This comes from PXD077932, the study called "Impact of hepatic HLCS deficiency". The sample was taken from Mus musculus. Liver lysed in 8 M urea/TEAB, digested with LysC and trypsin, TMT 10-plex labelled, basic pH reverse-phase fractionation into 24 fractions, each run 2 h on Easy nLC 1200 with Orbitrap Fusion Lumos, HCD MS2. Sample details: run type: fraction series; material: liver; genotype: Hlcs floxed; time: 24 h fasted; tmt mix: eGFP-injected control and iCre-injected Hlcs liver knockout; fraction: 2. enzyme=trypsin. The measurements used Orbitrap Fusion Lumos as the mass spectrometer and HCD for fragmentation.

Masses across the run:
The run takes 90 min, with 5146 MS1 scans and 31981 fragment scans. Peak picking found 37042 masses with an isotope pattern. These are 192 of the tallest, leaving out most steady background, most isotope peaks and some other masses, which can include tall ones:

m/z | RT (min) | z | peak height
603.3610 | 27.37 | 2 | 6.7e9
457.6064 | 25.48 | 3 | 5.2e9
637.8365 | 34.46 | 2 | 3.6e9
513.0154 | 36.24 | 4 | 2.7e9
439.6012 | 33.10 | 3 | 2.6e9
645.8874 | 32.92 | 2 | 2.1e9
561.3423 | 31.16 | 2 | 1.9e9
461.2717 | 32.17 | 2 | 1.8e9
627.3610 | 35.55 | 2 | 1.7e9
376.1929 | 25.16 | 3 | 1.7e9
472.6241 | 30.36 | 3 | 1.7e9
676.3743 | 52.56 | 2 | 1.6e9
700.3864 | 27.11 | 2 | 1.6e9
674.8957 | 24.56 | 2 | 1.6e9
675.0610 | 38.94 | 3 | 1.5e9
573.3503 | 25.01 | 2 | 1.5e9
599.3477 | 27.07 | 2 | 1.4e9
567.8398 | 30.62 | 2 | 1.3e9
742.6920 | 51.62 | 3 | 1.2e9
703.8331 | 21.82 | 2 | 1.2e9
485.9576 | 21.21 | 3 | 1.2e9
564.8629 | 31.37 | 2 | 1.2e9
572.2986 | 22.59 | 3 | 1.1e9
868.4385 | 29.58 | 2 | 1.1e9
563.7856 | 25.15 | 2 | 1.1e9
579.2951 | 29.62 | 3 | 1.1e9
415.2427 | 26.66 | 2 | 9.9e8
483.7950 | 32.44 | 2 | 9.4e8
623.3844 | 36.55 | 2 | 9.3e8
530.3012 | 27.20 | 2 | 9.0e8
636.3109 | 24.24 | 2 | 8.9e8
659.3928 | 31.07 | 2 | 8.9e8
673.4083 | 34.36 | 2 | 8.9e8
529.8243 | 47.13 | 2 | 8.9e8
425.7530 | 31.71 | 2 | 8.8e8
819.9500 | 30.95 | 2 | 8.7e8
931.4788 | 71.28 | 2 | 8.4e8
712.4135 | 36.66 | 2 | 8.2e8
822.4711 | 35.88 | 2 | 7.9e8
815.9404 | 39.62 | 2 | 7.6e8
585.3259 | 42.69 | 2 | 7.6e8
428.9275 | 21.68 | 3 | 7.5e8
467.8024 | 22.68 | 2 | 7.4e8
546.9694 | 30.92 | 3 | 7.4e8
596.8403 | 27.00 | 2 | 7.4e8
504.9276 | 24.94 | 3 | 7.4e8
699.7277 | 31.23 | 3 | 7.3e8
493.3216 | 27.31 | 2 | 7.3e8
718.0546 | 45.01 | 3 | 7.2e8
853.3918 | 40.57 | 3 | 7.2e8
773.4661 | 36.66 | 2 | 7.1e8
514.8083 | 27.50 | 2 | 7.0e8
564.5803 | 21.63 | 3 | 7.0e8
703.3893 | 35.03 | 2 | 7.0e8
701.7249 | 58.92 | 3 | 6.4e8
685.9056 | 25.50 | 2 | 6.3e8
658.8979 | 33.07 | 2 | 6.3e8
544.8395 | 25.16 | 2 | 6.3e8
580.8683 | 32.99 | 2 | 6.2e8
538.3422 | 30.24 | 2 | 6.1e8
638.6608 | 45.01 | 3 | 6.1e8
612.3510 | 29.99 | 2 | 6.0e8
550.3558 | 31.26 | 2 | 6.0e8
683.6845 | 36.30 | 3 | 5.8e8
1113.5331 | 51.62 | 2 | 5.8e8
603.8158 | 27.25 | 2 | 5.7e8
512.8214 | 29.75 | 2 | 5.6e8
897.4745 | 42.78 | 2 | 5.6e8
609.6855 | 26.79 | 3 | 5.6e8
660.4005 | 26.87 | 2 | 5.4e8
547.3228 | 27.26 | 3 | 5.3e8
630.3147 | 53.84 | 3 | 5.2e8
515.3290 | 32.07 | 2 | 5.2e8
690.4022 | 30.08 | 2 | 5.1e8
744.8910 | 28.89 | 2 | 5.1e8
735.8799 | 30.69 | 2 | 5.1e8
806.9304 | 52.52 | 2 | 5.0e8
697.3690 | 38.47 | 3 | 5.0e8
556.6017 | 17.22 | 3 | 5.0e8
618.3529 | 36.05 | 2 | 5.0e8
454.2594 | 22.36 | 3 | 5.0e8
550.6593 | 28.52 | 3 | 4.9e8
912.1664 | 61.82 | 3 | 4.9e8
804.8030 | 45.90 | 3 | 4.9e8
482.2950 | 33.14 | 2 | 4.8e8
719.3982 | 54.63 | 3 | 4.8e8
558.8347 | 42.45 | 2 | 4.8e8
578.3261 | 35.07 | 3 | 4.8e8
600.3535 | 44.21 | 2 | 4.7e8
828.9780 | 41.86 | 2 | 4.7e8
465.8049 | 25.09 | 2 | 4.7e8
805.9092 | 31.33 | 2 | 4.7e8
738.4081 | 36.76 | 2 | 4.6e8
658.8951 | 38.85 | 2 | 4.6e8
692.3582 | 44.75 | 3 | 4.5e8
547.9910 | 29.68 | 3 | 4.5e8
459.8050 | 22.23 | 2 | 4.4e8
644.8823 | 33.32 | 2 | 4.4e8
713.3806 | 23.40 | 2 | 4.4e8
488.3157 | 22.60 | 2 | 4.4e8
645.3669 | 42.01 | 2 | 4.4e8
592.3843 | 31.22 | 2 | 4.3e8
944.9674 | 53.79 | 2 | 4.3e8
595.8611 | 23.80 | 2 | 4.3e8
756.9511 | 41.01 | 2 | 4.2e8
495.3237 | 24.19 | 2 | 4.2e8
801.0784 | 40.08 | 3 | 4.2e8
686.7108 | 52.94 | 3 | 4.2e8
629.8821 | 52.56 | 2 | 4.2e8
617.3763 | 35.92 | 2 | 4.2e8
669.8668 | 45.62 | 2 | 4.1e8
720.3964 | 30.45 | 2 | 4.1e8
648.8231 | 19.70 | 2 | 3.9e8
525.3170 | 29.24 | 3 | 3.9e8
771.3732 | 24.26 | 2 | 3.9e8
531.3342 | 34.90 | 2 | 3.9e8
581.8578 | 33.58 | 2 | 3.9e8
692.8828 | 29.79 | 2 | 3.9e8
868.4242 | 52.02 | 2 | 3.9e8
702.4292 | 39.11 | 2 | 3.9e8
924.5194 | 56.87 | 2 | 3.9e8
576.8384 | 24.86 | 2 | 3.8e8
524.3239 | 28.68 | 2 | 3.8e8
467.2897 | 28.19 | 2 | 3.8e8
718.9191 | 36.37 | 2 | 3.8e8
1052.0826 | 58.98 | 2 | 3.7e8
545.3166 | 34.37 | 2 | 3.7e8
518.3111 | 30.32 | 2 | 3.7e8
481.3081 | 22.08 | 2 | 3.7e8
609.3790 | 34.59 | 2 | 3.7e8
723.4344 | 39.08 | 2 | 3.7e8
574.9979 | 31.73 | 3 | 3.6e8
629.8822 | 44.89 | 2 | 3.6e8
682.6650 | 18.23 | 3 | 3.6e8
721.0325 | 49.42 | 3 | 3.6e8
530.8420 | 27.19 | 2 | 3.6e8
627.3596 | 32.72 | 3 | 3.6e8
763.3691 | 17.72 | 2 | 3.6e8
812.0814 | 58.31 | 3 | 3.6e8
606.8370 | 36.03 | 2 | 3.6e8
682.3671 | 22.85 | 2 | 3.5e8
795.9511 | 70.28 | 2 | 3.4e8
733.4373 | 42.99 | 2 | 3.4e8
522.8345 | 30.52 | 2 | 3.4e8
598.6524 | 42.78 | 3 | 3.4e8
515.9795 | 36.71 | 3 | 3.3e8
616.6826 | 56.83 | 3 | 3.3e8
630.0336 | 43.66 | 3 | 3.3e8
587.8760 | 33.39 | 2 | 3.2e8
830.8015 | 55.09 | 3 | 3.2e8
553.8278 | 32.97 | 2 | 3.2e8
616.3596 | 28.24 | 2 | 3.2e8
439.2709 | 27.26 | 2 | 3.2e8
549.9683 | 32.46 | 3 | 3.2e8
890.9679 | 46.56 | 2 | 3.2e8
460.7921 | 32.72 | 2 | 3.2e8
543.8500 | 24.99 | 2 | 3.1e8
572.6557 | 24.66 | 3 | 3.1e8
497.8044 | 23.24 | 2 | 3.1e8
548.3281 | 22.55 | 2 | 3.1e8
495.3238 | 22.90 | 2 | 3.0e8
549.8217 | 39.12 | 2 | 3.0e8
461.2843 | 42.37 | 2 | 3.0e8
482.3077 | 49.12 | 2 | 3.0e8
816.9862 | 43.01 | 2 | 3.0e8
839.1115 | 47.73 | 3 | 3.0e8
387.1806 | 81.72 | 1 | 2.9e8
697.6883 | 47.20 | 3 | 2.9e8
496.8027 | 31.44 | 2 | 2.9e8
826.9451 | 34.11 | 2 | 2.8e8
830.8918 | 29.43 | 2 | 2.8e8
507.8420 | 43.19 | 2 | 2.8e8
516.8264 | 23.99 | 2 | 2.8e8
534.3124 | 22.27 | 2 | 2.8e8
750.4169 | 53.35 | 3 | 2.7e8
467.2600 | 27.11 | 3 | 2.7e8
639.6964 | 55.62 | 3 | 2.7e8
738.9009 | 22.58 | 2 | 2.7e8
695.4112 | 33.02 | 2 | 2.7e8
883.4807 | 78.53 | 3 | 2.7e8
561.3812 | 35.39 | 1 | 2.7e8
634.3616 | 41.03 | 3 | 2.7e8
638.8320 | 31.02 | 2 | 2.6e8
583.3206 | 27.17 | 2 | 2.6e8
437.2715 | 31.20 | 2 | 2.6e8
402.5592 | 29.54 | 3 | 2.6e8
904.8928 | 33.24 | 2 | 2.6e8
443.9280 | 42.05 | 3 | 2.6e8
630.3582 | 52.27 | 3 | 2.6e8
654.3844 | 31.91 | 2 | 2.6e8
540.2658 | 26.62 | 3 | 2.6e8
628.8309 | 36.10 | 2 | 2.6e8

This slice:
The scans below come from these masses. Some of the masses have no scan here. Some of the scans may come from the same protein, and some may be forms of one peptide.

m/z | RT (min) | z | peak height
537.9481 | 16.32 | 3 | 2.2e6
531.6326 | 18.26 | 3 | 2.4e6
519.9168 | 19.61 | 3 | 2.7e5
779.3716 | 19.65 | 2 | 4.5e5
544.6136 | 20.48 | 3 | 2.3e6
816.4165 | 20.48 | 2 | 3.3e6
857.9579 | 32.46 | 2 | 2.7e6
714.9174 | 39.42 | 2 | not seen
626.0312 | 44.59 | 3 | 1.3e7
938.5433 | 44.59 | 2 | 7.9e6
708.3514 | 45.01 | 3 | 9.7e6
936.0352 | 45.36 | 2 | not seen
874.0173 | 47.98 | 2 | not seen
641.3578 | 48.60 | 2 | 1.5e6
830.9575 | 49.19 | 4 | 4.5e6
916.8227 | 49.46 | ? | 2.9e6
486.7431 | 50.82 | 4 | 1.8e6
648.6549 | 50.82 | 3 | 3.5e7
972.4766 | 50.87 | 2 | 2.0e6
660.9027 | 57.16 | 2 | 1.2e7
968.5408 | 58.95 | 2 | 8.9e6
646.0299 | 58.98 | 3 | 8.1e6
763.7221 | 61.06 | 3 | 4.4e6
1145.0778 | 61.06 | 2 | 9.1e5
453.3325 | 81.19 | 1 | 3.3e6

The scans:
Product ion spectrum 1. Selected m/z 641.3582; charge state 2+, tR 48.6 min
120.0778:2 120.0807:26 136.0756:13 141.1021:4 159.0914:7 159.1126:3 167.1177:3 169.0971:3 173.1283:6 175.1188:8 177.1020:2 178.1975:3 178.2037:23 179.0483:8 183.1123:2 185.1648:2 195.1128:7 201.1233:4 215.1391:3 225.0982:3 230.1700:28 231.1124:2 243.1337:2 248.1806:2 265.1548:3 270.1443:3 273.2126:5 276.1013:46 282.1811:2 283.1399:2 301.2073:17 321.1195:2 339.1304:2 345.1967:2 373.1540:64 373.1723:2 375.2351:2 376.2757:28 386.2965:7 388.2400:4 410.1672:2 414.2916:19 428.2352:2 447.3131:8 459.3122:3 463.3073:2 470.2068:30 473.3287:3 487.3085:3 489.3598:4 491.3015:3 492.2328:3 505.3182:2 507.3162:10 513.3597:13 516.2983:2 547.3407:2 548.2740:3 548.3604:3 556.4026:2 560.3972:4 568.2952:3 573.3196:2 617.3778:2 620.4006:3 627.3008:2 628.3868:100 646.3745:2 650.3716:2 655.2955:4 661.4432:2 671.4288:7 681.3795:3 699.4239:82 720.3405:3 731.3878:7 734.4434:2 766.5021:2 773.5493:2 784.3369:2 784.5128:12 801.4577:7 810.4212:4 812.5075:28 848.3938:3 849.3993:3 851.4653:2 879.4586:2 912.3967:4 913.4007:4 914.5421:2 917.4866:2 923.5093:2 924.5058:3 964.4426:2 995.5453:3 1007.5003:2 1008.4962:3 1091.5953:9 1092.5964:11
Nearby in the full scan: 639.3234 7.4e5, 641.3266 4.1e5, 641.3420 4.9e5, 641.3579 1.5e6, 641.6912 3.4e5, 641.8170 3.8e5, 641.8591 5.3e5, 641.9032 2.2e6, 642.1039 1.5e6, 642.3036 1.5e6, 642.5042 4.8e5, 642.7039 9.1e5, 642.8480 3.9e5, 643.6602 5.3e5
Suggested sequence: [+229.1629]-AIVDALPPPC[+57.0215], confident
Source protein: Inorganic pyrophosphatase (Ppa1, Q9D819)
Ions assigned: 179.0483 y1 +C[+57.0215], 276.1013 y2 +P, 373.1540 y3 +P, 470.2068 y4 +P, 301.2073 b1 +[+229.1629]-A, 414.2916 b2 +I, 513.3597 b3 +V, 628.3868 b4 +D, 699.4239 b5 +A, 812.5075 b6 +L, 273.2126 a1, 386.2965 a2, 671.4288 a5, 784.5128 a6, 167.1177 internal PP-CO, 195.1128 internal PP, 282.1811 internal ALP, 230.1700 tag ion

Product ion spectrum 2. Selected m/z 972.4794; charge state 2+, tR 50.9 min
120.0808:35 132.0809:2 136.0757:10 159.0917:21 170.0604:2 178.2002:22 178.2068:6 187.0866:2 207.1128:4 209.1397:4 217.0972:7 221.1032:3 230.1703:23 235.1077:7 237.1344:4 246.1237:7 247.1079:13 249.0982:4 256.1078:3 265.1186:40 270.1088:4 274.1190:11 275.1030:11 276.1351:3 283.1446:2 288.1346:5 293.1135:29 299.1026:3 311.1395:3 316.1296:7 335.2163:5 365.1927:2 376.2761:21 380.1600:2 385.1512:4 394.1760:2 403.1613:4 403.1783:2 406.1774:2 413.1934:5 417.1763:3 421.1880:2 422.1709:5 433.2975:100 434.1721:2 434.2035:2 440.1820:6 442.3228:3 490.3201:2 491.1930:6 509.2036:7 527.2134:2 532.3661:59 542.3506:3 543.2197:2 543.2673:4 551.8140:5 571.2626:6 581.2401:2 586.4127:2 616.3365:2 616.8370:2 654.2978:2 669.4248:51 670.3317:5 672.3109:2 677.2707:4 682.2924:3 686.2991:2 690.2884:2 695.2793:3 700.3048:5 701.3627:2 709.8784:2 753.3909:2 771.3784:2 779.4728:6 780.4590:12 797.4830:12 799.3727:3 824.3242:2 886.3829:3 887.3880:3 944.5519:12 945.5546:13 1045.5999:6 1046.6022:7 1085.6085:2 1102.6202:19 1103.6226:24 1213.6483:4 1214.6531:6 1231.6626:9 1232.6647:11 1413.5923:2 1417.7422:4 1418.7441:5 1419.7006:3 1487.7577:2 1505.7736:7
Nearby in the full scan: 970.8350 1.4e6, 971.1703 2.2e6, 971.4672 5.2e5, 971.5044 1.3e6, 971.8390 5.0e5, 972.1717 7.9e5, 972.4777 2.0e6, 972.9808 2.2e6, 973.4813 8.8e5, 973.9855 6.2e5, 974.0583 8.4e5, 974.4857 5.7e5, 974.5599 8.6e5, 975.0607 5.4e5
Suggested sequence: EYFSWEGTFQHVGK[+229.1629], confident
Source protein: Elongation factor 1-gamma (Eef1g, Q9D8N0)
Ions assigned: 376.2761 y1 +K[+229.1629], 433.2975 y2 +G, 532.3661 y3 +V, 669.4248 y4 +H, 797.4830 y5 +Q, 944.5519 y6 +F, 1045.5999 y7 +T, 1102.6202 y8 +G, 551.8140 y8++, 1231.6626 y9 +E, 616.3365 y9++, 1417.7422 y10 +W, 293.1135 b2 +EY, 440.1820 b3 +F, 527.2134 b4 +S, 780.4590 y5-NH3, 1213.6483 y9-H2O, 1487.7577 y11-NH3, 275.1030 b2-H2O, 422.1709 b3-H2O, 509.2036 b4-H2O, 695.2793 b5-H2O, 824.3242 b6-H2O, 265.1186 a2, 207.1128 internal FS-CO, 209.1397 internal HV-CO, 217.0972 internal FS-H2O, 235.1077 internal FS, 237.1344 internal HV, 246.1237 internal SW-CO, 256.1078 internal SW-H2O, 274.1190 internal SW, 276.1351 internal FQ, 283.1446 internal YF-CO, 288.1346 internal WE-CO, 311.1395 internal YF, 316.1296 internal WE, 365.1927 internal QHV, 385.1512 internal SWE-H2O, 403.1613 internal SWE, 403.1783 internal FSW-H2O, 413.1934 internal FQH, 421.1880 internal FSW, 434.2035 internal GTFQ, 120.0808 imm. F, 136.0757 imm. Y, 159.0917 imm. W, 230.1703 tag ion, 616.8370 y9++ iso1, 945.5546 y6 iso1, 1046.6022 y7 iso1, 1103.6226 y8 iso1, 1232.6647 y9 iso1, 1418.7441 y10 iso1

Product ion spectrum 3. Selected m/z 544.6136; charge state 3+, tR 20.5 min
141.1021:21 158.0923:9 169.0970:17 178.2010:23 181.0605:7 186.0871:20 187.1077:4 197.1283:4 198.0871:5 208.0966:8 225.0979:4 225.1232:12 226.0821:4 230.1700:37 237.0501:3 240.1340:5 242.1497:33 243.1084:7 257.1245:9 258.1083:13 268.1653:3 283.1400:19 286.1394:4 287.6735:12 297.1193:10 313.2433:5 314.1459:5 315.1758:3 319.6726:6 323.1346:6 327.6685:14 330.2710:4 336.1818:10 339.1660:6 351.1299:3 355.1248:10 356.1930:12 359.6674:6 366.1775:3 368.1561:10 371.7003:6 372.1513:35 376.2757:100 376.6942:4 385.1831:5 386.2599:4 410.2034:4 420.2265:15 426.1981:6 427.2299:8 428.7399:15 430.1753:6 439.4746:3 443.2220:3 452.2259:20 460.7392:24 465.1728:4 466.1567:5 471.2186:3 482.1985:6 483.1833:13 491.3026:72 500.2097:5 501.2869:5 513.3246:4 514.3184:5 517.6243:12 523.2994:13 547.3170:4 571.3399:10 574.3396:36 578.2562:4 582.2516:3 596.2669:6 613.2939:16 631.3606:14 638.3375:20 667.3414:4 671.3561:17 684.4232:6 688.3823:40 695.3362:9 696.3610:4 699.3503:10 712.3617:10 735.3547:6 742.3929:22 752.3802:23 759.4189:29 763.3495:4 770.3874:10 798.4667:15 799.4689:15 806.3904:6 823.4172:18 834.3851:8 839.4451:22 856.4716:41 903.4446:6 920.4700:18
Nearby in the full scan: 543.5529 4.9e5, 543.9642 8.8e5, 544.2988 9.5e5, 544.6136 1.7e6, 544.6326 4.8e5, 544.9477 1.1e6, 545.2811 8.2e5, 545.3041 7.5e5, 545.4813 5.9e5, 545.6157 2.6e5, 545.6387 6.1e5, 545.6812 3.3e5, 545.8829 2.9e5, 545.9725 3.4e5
Suggested sequence: LQNAADVPANM[+15.9949]DK[+229.1629], confident
Source protein: Cytosolic purine 5'-nucleotidase (Nt5c2, Q3V1L4)
Ions assigned: 376.2757 y1 +K[+229.1629], 491.3026 y2 +D, 638.3375 y3 +M[+15.9949], 319.6726 y3++, 752.3802 y4 +N, 376.6942 y4++, 823.4172 y5 +A, 920.4700 y6 +P, 460.7392 y6++, 242.1497 b2 +LQ, 356.1930 b3 +N, 427.2299 b4 +A, 613.2939 b6 +AD, 712.3617 b7 +V, 574.3396 y3-CH4SO, 287.6735 y3-CH4SO++, 688.3823 y4-CH4SO, 735.3547 y4-NH3, 759.4189 y5-CH4SO, 806.3904 y5-NH3, 856.4716 y6-CH4SO, 903.4446 y6-NH3, 428.7399 y6-CH4SO++, 452.2259 y6-NH3++, 225.1232 b2-NH3, 339.1660 b3-NH3, 410.2034 b4-NH3, 596.2669 b6-NH3, 695.3362 b7-NH3, 257.1245 internal NAA, 258.1083 internal AAD, 268.1653 internal VPA, 283.1400 internal PAN, 286.1394 internal ADV, 314.1459 internal QNA, 372.1513 internal NAAD, 385.1831 internal QNAA, 430.1753 internal PANM[+15.9949], 230.1700 tag ion

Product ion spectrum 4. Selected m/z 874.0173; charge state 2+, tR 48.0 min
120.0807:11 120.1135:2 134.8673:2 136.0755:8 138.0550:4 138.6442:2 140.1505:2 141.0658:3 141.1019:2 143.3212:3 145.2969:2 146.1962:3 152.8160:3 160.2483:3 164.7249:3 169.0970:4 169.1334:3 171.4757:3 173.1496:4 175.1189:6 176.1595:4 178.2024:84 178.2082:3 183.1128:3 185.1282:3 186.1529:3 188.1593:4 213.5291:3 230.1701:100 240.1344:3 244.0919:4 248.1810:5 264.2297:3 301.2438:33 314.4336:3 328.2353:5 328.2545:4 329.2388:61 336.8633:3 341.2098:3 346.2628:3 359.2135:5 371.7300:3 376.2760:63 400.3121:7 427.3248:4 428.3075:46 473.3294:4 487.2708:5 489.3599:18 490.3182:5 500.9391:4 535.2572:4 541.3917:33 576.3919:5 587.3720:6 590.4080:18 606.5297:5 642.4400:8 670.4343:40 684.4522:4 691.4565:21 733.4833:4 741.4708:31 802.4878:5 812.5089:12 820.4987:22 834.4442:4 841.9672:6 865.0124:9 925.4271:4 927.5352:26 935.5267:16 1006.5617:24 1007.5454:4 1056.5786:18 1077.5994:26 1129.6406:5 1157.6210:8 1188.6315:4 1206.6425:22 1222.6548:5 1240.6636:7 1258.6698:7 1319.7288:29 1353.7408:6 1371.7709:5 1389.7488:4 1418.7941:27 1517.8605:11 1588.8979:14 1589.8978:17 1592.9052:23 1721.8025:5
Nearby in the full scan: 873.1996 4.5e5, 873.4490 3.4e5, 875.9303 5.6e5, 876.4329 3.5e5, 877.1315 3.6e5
Suggested sequence: [+229.1629]-VVLEAADETTLK[+229.1629], confident
Source protein: Putative peptidyl-tRNA hydrolase PTRHD1 (Ptrhd1, D3Z4S3)
Ions assigned: 376.2760 y1 +K[+229.1629], 489.3599 y2 +L, 590.4080 y3 +T, 691.4565 y4 +T, 820.4987 y5 +E, 935.5267 y6 +D, 1006.5617 y7 +A, 1077.5994 y8 +A, 1206.6425 y9 +E, 1319.7288 y10 +L, 1418.7941 y11 +V, 329.2388 b1 +[+229.1629]-V, 428.3075 b2 +V, 541.3917 b3 +L, 670.4343 b4 +E, 741.4708 b5 +A, 812.5089 b6 +A, 927.5352 b7 +D, 1056.5786 b8 +E, 1157.6210 b9 +T, 1258.6698 b10 +T, 802.4878 y5-H2O, 1188.6315 y9-H2O, 1240.6636 b10-H2O, 1353.7408 b11-H2O, 301.2438 a1, 400.3121 a2, 642.4400 a4, 865.0124 precursor-H2O++, 230.1701 tag ion

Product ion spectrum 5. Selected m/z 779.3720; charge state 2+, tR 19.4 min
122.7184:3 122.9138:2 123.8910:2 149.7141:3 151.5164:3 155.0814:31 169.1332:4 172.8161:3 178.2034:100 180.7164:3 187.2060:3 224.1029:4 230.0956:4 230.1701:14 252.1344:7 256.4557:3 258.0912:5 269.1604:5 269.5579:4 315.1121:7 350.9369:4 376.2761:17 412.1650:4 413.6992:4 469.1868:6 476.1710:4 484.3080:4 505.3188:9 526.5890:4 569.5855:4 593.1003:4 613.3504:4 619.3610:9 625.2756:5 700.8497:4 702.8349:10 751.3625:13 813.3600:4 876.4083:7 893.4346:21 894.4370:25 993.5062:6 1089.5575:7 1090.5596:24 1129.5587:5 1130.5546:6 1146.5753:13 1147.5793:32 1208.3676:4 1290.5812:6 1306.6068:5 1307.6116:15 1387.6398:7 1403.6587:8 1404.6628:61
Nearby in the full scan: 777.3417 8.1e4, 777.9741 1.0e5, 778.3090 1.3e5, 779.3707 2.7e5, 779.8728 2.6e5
Suggested sequence: GPPC[+57.0215]GPVNC[+57.0215]NEK[+229.1629], confident
Source protein: Proteasome activator complex subunit 1 (Psme1, P97371)
Ions assigned: 376.2761 y1 +K[+229.1629], 505.3188 y2 +E, 619.3610 y3 +N, 893.4346 y5 +NC[+57.0215], 1089.5575 y7 +PV, 1146.5753 y8 +G, 1306.6068 y9 +C[+57.0215], 1403.6587 y10 +P, 155.0814 b2 +GP, 252.1344 b3 +P, 412.1650 b4 +C[+57.0215], 469.1868 b5 +G, 876.4083 y5-NH3, 1129.5587 y8-NH3, 315.1121 internal PC[+57.0215]G, 625.2756 internal PC[+57.0215]GPVN, 230.1701 tag ion, 1130.5546 y8-NH3 iso1

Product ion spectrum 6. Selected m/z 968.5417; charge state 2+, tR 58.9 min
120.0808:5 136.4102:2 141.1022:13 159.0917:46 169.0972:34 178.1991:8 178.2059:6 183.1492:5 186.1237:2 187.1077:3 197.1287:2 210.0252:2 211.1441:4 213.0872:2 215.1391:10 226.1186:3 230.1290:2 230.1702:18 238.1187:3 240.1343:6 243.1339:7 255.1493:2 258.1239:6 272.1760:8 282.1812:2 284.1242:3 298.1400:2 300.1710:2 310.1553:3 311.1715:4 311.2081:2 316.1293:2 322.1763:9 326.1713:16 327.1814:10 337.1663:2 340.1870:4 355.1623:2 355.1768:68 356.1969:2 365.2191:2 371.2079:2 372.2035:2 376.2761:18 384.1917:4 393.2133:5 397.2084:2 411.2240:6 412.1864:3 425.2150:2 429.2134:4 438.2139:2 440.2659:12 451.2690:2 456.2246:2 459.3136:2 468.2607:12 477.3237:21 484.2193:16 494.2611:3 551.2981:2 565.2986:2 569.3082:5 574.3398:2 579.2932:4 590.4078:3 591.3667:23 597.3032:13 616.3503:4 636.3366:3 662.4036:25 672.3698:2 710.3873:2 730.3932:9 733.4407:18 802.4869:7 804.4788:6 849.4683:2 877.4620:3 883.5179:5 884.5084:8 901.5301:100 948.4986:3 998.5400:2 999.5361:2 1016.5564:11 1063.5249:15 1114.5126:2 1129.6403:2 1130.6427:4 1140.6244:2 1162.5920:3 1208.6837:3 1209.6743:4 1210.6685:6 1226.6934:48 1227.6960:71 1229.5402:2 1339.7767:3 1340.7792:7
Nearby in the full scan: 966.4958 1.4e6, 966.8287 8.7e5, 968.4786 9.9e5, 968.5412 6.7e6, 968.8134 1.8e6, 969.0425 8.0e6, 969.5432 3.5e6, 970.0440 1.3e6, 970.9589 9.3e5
Suggested sequence: EIPAWIPLDPAAANTK[+229.1629], confident
Source protein: Zinc-alpha-2-glycoprotein (Azgp1, Q64726)
Ions assigned: 376.2761 y1 +K[+229.1629], 477.3237 y2 +T, 591.3667 y3 +N, 662.4036 y4 +A, 733.4407 y5 +A, 804.4788 y6 +A, 901.5301 y7 +P, 1016.5564 y8 +D, 1129.6403 y9 +L, 1226.6934 y10 +P, 1339.7767 y11 +I, 243.1339 b2 +EI, 340.1870 b3 +P, 411.2240 b4 +A, 597.3032 b5 +W, 710.3873 b6 +I, 459.3136 y2-H2O, 574.3398 y3-NH3, 883.5179 y7-H2O, 884.5084 y7-NH3, 998.5400 y8-H2O, 999.5361 y8-NH3, 1208.6837 y10-H2O, 1209.6743 y10-NH3, 322.1763 b3-H2O, 393.2133 b4-H2O, 579.2932 b5-H2O, 215.1391 a2, 569.3082 a5, 141.1022 internal PA-CO, 169.0972 internal PA, 183.1492 internal IP-CO, 211.1441 internal IP, 213.0872 internal DP, 230.1290 internal AW-CO, 240.1343 internal PAA, 258.1239 internal AW, 272.1760 internal WI-CO, 282.1812 internal IPA, 284.1242 internal DPA, 300.1710 internal WI, 311.1715 internal PAAA, 326.1713 internal PLD, 355.1623 internal DPAA, 355.1768 internal PAW, 371.2079 internal AWI, 397.2084 internal LDPA, 425.2150 internal PAAAN, 468.2607 internal IPAW, 494.2611 internal PLDPA, 565.2986 internal PLDPAA, 159.0917 imm. W, 230.1702 tag ion, 1227.6960 y10 iso1

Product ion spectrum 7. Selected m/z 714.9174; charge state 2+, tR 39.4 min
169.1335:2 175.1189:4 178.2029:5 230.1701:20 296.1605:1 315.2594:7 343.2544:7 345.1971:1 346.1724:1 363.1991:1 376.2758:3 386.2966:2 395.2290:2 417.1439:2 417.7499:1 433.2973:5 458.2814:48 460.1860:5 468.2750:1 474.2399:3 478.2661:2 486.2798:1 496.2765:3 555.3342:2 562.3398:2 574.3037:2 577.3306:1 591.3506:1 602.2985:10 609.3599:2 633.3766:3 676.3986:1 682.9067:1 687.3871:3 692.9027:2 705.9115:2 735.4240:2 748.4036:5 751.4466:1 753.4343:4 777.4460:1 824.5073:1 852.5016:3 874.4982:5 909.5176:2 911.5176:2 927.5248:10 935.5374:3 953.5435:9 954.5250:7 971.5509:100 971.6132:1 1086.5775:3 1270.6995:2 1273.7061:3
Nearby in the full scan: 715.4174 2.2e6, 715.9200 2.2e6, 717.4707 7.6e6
Suggested sequence: [+229.1629]-IDPPTVTITSR, confident
Source protein: Zinc-alpha-2-glycoprotein (Azgp1, Q64726)
Ions assigned: 175.1189 y1 +R, 363.1991 y3 +TS, 577.3306 y5 +TI, 676.3986 y6 +V, 777.4460 y7 +T, 874.4982 y8 +P, 971.5509 y9 +P, 486.2798 y9++, 1086.5775 y10 +D, 343.2544 b1 +[+229.1629]-I, 458.2814 b2 +D, 555.3342 b3 +P, 753.4343 b5 +PT, 852.5016 b6 +V, 953.5435 b7 +T, 346.1724 y3-NH3, 954.5250 y9-NH3, 735.4240 b5-H2O, 935.5374 b7-H2O, 315.2594 a1, 824.5073 a6, 705.9115 precursor-H2O++, 296.1605 internal PPT, 395.2290 internal PPTV, 496.2765 internal PPTVT, 609.3599 internal PPTVTI, 230.1701 tag ion

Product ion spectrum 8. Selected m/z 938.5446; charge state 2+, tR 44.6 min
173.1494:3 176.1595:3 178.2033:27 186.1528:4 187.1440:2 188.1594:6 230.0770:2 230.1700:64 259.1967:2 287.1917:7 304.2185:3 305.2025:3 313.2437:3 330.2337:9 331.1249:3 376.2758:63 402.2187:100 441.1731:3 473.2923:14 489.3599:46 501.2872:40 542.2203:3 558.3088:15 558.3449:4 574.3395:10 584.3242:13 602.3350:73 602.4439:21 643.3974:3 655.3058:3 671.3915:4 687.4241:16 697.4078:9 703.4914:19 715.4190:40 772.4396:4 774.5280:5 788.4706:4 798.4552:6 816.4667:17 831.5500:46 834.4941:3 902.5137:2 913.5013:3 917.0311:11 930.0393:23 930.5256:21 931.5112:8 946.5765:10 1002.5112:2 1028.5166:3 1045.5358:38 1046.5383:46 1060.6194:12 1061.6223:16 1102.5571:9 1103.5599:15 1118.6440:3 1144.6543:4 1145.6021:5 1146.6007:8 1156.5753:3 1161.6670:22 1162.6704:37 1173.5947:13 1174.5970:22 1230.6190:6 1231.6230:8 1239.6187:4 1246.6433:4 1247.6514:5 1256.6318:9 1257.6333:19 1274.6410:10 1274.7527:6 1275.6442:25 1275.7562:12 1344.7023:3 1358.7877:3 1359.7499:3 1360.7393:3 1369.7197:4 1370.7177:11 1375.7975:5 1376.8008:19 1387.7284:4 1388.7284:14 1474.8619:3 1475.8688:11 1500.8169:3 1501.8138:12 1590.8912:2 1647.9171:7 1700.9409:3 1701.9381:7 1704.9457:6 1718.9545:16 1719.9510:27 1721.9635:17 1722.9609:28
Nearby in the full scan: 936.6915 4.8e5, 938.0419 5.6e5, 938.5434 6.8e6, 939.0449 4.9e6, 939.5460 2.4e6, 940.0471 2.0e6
Suggested sequence: [+229.1629]-GDVTITNDGATILK[+229.1629], confident
Source protein: T-complex protein 1 subunit delta (Cct4, P80315) (or a close relative)
Ions assigned: 376.2758 y1 +K[+229.1629], 489.3599 y2 +L, 602.4439 y3 +I, 703.4914 y4 +T, 774.5280 y5 +A, 831.5500 y6 +G, 946.5765 y7 +D, 1060.6194 y8 +N, 1161.6670 y9 +T, 1274.7527 y10 +I, 1375.7975 y11 +T, 1474.8619 y12 +V, 287.1917 b1 +[+229.1629]-G, 402.2187 b2 +D, 501.2872 b3 +V, 602.3350 b4 +T, 715.4190 b5 +I, 816.4667 b6 +T, 1045.5358 b8 +ND, 1102.5571 b9 +G, 1173.5947 b10 +A, 1274.6410 b11 +T, 1387.7284 b12 +I, 1500.8169 b13 +L, 584.3242 b4-H2O, 697.4078 b5-H2O, 798.4552 b6-H2O, 1028.5166 b8-NH3, 1156.5753 b10-NH3, 1256.6318 b11-H2O, 1369.7197 b12-H2O, 259.1967 a1, 473.2923 a3, 574.3395 a4, 687.4241 a5, 788.4706 a6, 1145.6021 a10, 1246.6433 a11, 230.0770 internal ND, 331.1249 internal TND, 230.1700 tag ion, 1046.5383 b8 iso1, 1061.6223 y8 iso1, 1146.6007 a10 iso1, 1247.6514 a11 iso1

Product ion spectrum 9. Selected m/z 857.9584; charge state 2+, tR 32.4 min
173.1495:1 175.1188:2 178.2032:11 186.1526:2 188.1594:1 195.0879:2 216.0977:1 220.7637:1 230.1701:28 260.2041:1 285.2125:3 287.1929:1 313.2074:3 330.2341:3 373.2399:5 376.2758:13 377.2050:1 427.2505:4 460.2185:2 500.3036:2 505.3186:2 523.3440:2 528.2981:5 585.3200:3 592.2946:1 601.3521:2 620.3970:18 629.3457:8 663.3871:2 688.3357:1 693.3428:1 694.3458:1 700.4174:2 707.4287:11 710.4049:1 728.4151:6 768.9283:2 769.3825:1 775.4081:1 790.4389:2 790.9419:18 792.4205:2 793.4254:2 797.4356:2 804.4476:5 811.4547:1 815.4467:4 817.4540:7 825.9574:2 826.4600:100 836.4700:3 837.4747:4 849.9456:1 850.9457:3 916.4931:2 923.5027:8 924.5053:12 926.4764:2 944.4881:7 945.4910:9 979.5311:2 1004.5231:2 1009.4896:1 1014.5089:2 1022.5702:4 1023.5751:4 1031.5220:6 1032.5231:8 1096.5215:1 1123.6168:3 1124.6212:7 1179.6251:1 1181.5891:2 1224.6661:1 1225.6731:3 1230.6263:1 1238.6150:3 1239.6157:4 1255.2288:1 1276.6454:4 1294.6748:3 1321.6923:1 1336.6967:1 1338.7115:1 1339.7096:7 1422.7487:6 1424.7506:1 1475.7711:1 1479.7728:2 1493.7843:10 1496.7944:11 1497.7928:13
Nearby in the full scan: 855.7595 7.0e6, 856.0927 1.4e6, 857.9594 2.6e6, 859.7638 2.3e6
Suggested sequence: [+229.1629]-M[+15.9949]NTTVSESPFK[+229.1629], fairly confident
Source protein: Inorganic pyrophosphatase (Ppa1, Q9D819)
Ions assigned: 376.2758 y1 +K[+229.1629], 523.3440 y2 +F, 620.3970 y3 +P, 707.4287 y4 +S, 836.4700 y5 +E, 923.5027 y6 +S, 1022.5702 y7 +V, 1123.6168 y8 +T, 1224.6661 y9 +T, 1338.7115 y10 +N, 377.2050 b1 +[+229.1629]-M[+15.9949], 592.2946 b3 +NT, 693.3428 b4 +T, 1321.6923 y10-NH3, 427.2505 b2-CH4SO, 528.2981 b3-CH4SO, 629.3457 b4-CH4SO, 728.4151 b5-CH4SO, 815.4467 b6-CH4SO, 944.4881 b7-CH4SO, 1031.5220 b8-CH4SO, 825.9574 precursor-CH4SO++, 230.1701 tag ion, 1023.5751 y7 iso1

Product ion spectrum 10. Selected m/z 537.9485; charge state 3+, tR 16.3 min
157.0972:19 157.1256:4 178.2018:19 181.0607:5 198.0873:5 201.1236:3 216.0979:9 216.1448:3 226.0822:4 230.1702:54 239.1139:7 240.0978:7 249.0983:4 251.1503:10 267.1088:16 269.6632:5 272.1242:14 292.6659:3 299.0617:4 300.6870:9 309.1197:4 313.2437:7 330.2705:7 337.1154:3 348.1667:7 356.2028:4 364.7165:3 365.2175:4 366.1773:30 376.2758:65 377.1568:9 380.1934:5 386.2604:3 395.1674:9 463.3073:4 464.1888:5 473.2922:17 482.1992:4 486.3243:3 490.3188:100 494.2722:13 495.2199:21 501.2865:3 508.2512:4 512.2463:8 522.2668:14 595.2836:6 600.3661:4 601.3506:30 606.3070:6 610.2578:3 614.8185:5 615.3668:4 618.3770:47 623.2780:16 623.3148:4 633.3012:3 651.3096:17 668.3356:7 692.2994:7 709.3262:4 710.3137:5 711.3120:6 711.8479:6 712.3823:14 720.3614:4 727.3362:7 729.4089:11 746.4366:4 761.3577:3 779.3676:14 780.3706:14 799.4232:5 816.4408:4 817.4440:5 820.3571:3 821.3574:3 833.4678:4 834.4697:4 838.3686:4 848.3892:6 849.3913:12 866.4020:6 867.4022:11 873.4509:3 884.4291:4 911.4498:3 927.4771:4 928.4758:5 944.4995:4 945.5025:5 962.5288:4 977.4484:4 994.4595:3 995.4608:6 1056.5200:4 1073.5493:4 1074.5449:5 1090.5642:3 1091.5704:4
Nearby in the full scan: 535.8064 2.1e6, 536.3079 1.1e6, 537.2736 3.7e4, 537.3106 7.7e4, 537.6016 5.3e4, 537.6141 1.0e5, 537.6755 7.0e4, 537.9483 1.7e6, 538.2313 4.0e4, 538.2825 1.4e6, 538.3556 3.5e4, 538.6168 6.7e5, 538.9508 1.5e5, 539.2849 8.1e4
Suggested sequence: GVDLHEQSQQNK[+229.1629], confident
Source protein: Ras-related protein Rab-5B (Rab5b, P61021)
Ions assigned: 376.2758 y1 +K[+229.1629], 490.3188 y2 +N, 618.3770 y3 +Q, 746.4366 y4 +Q, 833.4678 y5 +S, 1090.5642 y7 +EQ, 157.0972 b2 +GV, 272.1242 b3 +D, 522.2668 b5 +LH, 651.3096 b6 +E, 779.3676 b7 +Q, 866.4020 b8 +S, 994.4595 b9 +Q, 473.2922 y2-NH3, 600.3661 y3-H2O, 601.3506 y3-NH3, 729.4089 y4-NH3, 816.4408 y5-NH3, 944.4995 y6-NH3, 1073.5493 y7-NH3, 633.3012 b6-H2O, 761.3577 b7-H2O, 848.3892 b8-H2O, 494.2722 a5, 623.3148 a6, 198.0873 internal QS-H2O, 216.0979 internal QS, 239.1139 internal HE-CO, 249.0983 internal HE-H2O, 251.1503 internal LH, 267.1088 internal HE, 366.1773 internal DLH, 377.1568 internal HEQ-H2O, 380.1934 internal LHE, 395.1674 internal HEQ, 482.1992 internal HEQS, 495.2199 internal DLHE, 508.2512 internal LHEQ, 230.1702 tag ion, 1091.5704 y7 iso1

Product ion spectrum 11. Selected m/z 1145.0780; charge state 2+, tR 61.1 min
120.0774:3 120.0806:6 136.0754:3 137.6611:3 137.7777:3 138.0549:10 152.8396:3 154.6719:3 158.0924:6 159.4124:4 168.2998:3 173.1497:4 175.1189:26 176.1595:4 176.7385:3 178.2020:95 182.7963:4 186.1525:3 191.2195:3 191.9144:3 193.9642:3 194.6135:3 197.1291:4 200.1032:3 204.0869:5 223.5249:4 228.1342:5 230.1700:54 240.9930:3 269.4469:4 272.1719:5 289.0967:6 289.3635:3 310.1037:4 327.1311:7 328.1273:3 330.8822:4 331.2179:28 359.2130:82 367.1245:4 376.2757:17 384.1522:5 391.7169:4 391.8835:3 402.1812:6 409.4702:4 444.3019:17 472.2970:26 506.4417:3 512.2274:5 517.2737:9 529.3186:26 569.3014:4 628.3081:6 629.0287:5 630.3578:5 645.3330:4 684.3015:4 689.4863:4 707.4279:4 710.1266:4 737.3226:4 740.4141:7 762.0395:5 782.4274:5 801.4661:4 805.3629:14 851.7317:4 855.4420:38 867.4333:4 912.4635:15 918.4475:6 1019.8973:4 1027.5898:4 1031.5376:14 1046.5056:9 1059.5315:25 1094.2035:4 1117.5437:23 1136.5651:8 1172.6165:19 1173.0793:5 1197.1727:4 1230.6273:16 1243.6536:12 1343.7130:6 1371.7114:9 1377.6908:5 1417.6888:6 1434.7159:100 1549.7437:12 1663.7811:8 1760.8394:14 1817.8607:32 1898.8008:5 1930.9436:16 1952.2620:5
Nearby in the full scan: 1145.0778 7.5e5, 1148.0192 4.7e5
Suggested sequence: [+229.1629]-EIGPNDGFLAQLC[+57.0215]QLNDR, confident
Source protein: Dual specificity protein phosphatase 3 (Dusp3, Q9D7X3)
Ions assigned: 175.1189 y1 +R, 517.2737 y4 +LND, 645.3330 y5 +Q, 805.3629 y6 +C[+57.0215], 918.4475 y7 +L, 1046.5056 y8 +Q, 1117.5437 y9 +A, 1230.6273 y10 +L, 1377.6908 y11 +F, 1434.7159 y12 +G, 1549.7437 y13 +D, 1663.7811 y14 +N, 1760.8394 y15 +P, 1817.8607 y16 +G, 1930.9436 y17 +I, 359.2130 b1 +[+229.1629]-E, 472.2970 b2 +I, 529.3186 b3 +G, 740.4141 b5 +PN, 855.4420 b6 +D, 912.4635 b7 +G, 1059.5315 b8 +F, 1172.6165 b9 +L, 1243.6536 b10 +A, 1371.7114 b11 +Q, 158.0924 y1-NH3, 628.3081 y5-NH3, 1417.6888 y12-NH3, 331.2179 a1, 444.3019 a2, 1031.5376 a8, 1343.7130 a11, 1136.5651 precursor-NH3++, 200.1032 internal AQ, 228.1342 internal LN, 289.0967 internal C[+57.0215]Q, 327.1311 internal PND, 384.1522 internal GPND, 402.1812 internal QLC[+57.0215], 120.0806 imm. F, 230.1700 tag ion

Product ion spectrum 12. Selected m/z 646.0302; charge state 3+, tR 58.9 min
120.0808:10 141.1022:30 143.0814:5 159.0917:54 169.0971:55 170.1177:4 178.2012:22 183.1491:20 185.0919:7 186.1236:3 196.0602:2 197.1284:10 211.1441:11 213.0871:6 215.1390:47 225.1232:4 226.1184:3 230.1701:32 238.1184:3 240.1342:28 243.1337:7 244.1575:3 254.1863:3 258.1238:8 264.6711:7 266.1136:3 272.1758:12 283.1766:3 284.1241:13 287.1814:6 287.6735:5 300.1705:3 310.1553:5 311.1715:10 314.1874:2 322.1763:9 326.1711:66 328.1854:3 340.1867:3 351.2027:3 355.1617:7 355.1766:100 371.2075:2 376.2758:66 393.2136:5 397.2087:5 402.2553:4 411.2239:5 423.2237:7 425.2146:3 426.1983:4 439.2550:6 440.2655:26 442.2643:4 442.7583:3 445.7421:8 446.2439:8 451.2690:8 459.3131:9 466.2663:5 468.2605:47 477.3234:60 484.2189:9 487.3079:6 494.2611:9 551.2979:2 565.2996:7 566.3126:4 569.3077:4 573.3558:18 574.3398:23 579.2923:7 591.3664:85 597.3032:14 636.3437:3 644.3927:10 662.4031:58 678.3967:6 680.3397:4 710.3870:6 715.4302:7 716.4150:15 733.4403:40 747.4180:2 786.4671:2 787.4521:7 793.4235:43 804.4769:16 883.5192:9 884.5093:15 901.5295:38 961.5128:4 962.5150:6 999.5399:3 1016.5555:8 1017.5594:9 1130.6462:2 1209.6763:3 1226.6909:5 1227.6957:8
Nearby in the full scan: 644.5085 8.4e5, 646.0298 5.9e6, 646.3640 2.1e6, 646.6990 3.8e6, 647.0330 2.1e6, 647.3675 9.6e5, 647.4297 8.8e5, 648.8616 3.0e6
Same neutral mass as scan 6, at another charge and at about the same time. Shared peaks include scan 6's y2, y3, y4, y5, y6, y7, y8 and y10.
Suggested sequence: EIPAWIPLDPAAANTK[+229.1629], confident
Source protein: Zinc-alpha-2-glycoprotein (Azgp1, Q64726)
Ions assigned: 376.2758 y1 +K[+229.1629], 477.3234 y2 +T, 591.3664 y3 +N, 662.4031 y4 +A, 733.4403 y5 +A, 804.4769 y6 +A, 901.5295 y7 +P, 451.2690 y7++, 1016.5555 y8 +D, 1226.6909 y10 +PL, 243.1337 b2 +EI, 340.1867 b3 +P, 411.2239 b4 +A, 597.3032 b5 +W, 710.3870 b6 +I, 459.3131 y2-H2O, 573.3558 y3-H2O, 574.3398 y3-NH3, 287.1814 y3-H2O++, 287.6735 y3-NH3++, 644.3927 y4-H2O, 715.4302 y5-H2O, 716.4150 y5-NH3, 786.4671 y6-H2O, 787.4521 y6-NH3, 883.5192 y7-H2O, 884.5093 y7-NH3, 442.2643 y7-H2O++, 442.7583 y7-NH3++, 999.5399 y8-NH3, 1209.6763 y10-NH3, 225.1232 b2-H2O, 322.1763 b3-H2O, 393.2136 b4-H2O, 579.2923 b5-H2O, 215.1390 a2, 569.3077 a5, 141.1022 internal PA-CO, 143.0814 internal AA, 169.0971 internal PA, 183.1491 internal IP-CO, 185.0919 internal DP-CO, 211.1441 internal IP, 213.0871 internal DP, 240.1342 internal PAA, 258.1238 internal AW, 272.1758 internal WI-CO, 284.1241 internal DPA, 300.1705 internal WI, 311.1715 internal PAAA, 326.1711 internal PLD, 355.1617 internal DPAA, 355.1766 internal PAW, 371.2075 internal AWI, 397.2087 internal LDPA, 423.2237 internal PLDP, 425.2146 internal PAAAN, 439.2550 internal IPLD, 468.2605 internal IPAW, 494.2611 internal PLDPA, 565.2996 internal PLDPAA, 678.3967 internal PAWIPL, 159.0917 imm. W, 230.1701 tag ion, 1017.5594 y8 iso1

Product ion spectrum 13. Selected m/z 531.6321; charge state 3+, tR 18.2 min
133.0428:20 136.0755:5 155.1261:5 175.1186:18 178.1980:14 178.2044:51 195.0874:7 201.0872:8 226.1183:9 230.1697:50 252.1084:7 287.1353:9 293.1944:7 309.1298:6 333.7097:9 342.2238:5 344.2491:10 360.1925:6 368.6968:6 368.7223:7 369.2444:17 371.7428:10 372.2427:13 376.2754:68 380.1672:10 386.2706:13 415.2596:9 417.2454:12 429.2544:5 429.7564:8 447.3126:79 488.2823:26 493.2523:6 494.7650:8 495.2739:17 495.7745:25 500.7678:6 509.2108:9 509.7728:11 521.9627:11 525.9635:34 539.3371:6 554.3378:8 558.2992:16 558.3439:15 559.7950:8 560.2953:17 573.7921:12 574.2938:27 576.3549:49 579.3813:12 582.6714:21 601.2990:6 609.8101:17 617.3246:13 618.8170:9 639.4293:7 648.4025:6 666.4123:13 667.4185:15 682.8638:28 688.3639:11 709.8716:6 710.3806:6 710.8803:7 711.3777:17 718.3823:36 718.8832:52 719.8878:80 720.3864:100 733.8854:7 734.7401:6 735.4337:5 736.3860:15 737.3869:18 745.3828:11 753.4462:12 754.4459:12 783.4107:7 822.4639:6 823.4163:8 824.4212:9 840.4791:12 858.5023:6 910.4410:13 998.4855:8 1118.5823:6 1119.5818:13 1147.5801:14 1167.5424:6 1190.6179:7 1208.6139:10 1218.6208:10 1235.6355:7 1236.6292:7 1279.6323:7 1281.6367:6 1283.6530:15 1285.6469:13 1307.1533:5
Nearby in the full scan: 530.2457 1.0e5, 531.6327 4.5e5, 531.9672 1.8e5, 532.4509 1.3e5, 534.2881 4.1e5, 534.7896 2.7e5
Suggested sequence: [+229.1629]-RPLSSSC[+57.0215]EAK[+229.1629], confident
Source protein: Phosphatase and actin regulator 4 (Phactr4, Q501J7)
Ions assigned: 376.2754 y1 +K[+229.1629], 447.3126 y2 +A, 576.3549 y3 +E, 736.3860 y4 +C[+57.0215], 368.6968 y4++, 823.4163 y5 +S, 910.4410 y6 +S, 386.2706 b1 +[+229.1629]-R, 342.2238 b4++ +PLS, 429.2544 b6++ +SS, 573.7921 b8++ +C[+57.0215]E, 558.3439 y3-H2O, 579.3813 b3-NH3, 666.4123 b4-NH3, 333.7097 b4-NH3++, 753.4462 b5-NH3, 840.4791 b6-NH3, 133.0428 imm. C(cam), 230.1697 tag ion

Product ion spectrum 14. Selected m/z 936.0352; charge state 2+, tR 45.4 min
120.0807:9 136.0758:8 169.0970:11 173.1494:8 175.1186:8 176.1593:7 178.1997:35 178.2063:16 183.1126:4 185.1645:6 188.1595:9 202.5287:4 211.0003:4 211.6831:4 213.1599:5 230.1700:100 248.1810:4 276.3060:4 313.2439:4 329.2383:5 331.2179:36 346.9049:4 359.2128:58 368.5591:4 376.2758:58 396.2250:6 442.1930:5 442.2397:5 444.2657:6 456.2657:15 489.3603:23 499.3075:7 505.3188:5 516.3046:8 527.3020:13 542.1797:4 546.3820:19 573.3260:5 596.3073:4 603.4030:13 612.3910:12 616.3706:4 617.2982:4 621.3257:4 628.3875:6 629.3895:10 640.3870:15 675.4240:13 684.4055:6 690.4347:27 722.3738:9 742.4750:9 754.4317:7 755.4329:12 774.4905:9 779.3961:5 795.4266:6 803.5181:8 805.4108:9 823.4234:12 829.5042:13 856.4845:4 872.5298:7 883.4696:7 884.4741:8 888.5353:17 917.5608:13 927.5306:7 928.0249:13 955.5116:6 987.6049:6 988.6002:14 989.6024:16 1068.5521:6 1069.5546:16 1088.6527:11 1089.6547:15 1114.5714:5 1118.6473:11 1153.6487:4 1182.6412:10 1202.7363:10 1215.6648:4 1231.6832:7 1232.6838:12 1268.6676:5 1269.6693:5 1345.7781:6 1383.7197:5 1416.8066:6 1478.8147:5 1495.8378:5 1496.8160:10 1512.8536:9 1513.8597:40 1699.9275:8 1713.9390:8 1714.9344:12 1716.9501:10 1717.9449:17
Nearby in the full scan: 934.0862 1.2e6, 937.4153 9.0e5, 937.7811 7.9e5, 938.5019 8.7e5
Suggested sequence: [+229.1629]-EPALNEANLSNLK[+229.1629], confident
Source protein: Proteasome activator complex subunit 1 (Psme1, P97371)
Ions assigned: 376.2758 y1 +K[+229.1629], 489.3603 y2 +L, 603.4030 y3 +N, 690.4347 y4 +S, 803.5181 y5 +L, 917.5608 y6 +N, 988.6002 y7 +A, 1231.6832 y9 +NE, 1512.8536 y12 +PAL, 359.2128 b1 +[+229.1629]-E, 456.2657 b2 +P, 527.3020 b3 +A, 640.3870 b4 +L, 754.4317 b5 +N, 883.4696 b6 +E, 1068.5521 b8 +AN, 1268.6676 b10 +LS, 1495.8378 y12-NH3, 331.2179 a1, 499.3075 a3, 612.3910 a4, 927.5306 precursor-NH3++, 396.2250 internal PALN, 596.3073 internal PALNEA, 230.1700 tag ion, 928.0249 precursor-NH3++ iso1, 989.6024 y7 iso1, 1269.6693 b10 iso1

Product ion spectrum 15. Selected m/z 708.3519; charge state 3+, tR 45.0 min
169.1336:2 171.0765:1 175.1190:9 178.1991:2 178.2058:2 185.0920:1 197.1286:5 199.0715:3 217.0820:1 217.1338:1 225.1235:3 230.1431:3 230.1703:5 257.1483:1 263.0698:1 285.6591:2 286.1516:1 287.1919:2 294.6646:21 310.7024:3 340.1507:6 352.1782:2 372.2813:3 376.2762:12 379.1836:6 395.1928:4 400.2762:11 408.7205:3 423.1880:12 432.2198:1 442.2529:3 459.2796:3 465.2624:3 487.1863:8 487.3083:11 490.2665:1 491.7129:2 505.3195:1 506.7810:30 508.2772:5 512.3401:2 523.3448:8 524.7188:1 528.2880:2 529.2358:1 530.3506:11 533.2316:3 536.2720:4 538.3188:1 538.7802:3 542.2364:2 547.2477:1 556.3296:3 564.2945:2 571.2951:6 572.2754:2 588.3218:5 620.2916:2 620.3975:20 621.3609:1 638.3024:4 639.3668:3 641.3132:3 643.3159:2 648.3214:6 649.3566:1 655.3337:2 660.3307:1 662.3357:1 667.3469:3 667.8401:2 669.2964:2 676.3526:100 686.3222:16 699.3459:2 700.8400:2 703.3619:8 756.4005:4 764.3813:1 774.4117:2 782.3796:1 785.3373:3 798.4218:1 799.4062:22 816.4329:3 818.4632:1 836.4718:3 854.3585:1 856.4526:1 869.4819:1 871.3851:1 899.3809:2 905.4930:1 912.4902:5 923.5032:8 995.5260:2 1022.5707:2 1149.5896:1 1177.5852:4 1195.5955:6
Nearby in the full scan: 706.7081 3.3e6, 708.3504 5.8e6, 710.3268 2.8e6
Relative to scan 9, the neutral mass is about 408.13 Da heavier. Recurring here: scan 9's y1, y2, y3, y5, y6 and y7. Moved by the same mass: scan 9's b1 to 785.3373 (b5 here).
Suggested sequence: [+229.1629]-GISC[+47.9847]M[+15.9949]NTTVSESPFK[+229.1629], fairly confident
Source protein: Inorganic pyrophosphatase (Ppa1, Q9D819)
Ions assigned: 376.2762 y1 +K[+229.1629], 523.3448 y2 +F, 620.3975 y3 +P, 310.7024 y3++, 836.4718 y5 +ES, 923.5032 y6 +S, 1022.5707 y7 +V, 287.1919 b1 +[+229.1629]-G, 400.2762 b2 +I, 487.3083 b3 +S, 638.3024 b4 +C[+47.9847], 785.3373 b5 +M[+15.9949], 899.3809 b6 +N, 818.4632 y5-H2O, 905.4930 y6-H2O, 620.2916 b4-H2O, 372.2813 a2, 871.3851 a6, 230.1703 tag ion

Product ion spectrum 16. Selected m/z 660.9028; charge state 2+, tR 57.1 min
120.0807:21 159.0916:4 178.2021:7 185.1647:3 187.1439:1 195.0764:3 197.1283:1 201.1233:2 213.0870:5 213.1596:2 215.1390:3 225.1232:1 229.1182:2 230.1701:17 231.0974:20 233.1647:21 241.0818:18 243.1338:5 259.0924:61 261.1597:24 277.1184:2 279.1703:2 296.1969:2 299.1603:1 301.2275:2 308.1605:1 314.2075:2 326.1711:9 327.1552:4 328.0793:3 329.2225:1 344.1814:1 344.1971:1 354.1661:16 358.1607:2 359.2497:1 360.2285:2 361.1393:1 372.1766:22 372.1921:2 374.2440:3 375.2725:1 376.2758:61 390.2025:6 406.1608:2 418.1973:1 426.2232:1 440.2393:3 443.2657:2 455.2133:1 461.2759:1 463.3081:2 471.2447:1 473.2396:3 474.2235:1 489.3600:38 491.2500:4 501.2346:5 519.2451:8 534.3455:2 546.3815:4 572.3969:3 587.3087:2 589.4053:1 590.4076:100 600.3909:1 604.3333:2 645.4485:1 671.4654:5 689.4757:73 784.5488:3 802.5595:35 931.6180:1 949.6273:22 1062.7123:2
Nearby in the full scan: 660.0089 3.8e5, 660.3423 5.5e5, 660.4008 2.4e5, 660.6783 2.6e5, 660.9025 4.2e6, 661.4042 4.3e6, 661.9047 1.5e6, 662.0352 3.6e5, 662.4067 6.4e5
Suggested sequence: EEIFLVTLK[+229.1629], confident
Source protein: Zinc-alpha-2-glycoprotein (Azgp1, Q64726)
Ions assigned: 376.2758 y1 +K[+229.1629], 489.3600 y2 +L, 590.4076 y3 +T, 689.4757 y4 +V, 802.5595 y5 +L, 949.6273 y6 +F, 1062.7123 y7 +I, 259.0924 b2 +EE, 372.1766 b3 +I, 519.2451 b4 +F, 359.2497 y1-NH3, 572.3969 y3-H2O, 671.4654 y4-H2O, 784.5488 y5-H2O, 931.6180 y6-H2O, 241.0818 b2-H2O, 354.1661 b3-H2O, 501.2346 b4-H2O, 231.0974 a2, 344.1814 a3, 491.2500 a4, 185.1647 internal LV-CO, 187.1439 internal TL-CO, 197.1283 internal TL-H2O, 201.1233 internal VT, 213.1596 internal LV, 215.1390 internal TL, 225.1232 internal EI-H2O, 233.1647 internal IF-CO, 243.1338 internal EI, 261.1597 internal IF, 296.1969 internal LVT-H2O, 314.2075 internal LVT, 360.2285 internal FLV, 372.1921 internal EIF-H2O, 374.2440 internal IFL, 390.2025 internal EIF, 461.2759 internal FLVT, 120.0807 imm. F, 230.1701 tag ion

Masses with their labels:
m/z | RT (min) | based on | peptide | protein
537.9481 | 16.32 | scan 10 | GVDLHEQSQQNK[+229.1629] | Rab5b
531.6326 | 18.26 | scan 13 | [+229.1629]-RPLSSSC[+57.0215]EAK[+229.1629] | Phactr4
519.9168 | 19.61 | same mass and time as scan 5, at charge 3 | GPPC[+57.0215]GPVNC[+57.0215]NEK[+229.1629] | Psme1
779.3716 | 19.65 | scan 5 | GPPC[+57.0215]GPVNC[+57.0215]NEK[+229.1629] | Psme1
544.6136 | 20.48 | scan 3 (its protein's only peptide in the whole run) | LQNAADVPANM[+15.9949]DK[+229.1629] | Nt5c2 (rests on one peptide)
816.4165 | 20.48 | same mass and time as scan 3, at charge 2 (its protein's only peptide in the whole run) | LQNAADVPANM[+15.9949]DK[+229.1629] | Nt5c2 (rests on one peptide)
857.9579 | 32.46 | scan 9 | [+229.1629]-M[+15.9949]NTTVSESPFK[+229.1629] | Ppa1
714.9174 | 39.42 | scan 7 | [+229.1629]-IDPPTVTITSR | Azgp1
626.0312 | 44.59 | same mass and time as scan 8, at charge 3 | [+229.1629]-GDVTITNDGATILK[+229.1629] | Cct4 (or a close relative)
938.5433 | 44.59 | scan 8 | [+229.1629]-GDVTITNDGATILK[+229.1629] | Cct4 (or a close relative)
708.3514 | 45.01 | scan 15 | [+229.1629]-GISC[+47.9847]M[+15.9949]NTTVSESPFK[+229.1629] | Ppa1
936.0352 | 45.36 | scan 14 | [+229.1629]-EPALNEANLSNLK[+229.1629] | Psme1
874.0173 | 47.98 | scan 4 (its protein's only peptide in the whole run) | [+229.1629]-VVLEAADETTLK[+229.1629] | Ptrhd1 (rests on one peptide)
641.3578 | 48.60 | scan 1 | [+229.1629]-AIVDALPPPC[+57.0215] | Ppa1
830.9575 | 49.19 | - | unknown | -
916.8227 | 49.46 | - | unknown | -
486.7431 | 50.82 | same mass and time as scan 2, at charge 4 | EYFSWEGTFQHVGK[+229.1629] | Eef1g
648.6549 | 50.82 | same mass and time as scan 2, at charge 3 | EYFSWEGTFQHVGK[+229.1629] | Eef1g
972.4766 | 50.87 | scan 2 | EYFSWEGTFQHVGK[+229.1629] | Eef1g
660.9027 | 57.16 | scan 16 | EEIFLVTLK[+229.1629] | Azgp1
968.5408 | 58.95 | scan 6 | EIPAWIPLDPAAANTK[+229.1629] | Azgp1
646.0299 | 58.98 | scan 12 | EIPAWIPLDPAAANTK[+229.1629] | Azgp1
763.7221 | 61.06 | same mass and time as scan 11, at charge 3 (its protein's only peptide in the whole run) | [+229.1629]-EIGPNDGFLAQLC[+57.0215]QLNDR | Dusp3 (rests on one peptide)
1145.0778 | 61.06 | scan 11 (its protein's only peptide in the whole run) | [+229.1629]-EIGPNDGFLAQLC[+57.0215]QLNDR | Dusp3 (rests on one peptide)
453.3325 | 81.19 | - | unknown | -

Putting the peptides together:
- Scans 1, 9 and 15: 3 peptides of Inorganic pyrophosphatase (Ppa1, Q9D819). These scans cover residues 239-253 and 261-270 of its 289 residues.
- Scans 5 and 14: 2 peptides of Proteasome activator complex subunit 1 (Psme1, P97371). These scans cover residues 46-58 and 98-109 of its 249 residues.
- Scans 6, 7, 12 and 16: 3 peptides of Zinc-alpha-2-glycoprotein (Azgp1, Q64726). These scans cover residues 89-97, 145-160 and 199-209 of its 307 residues.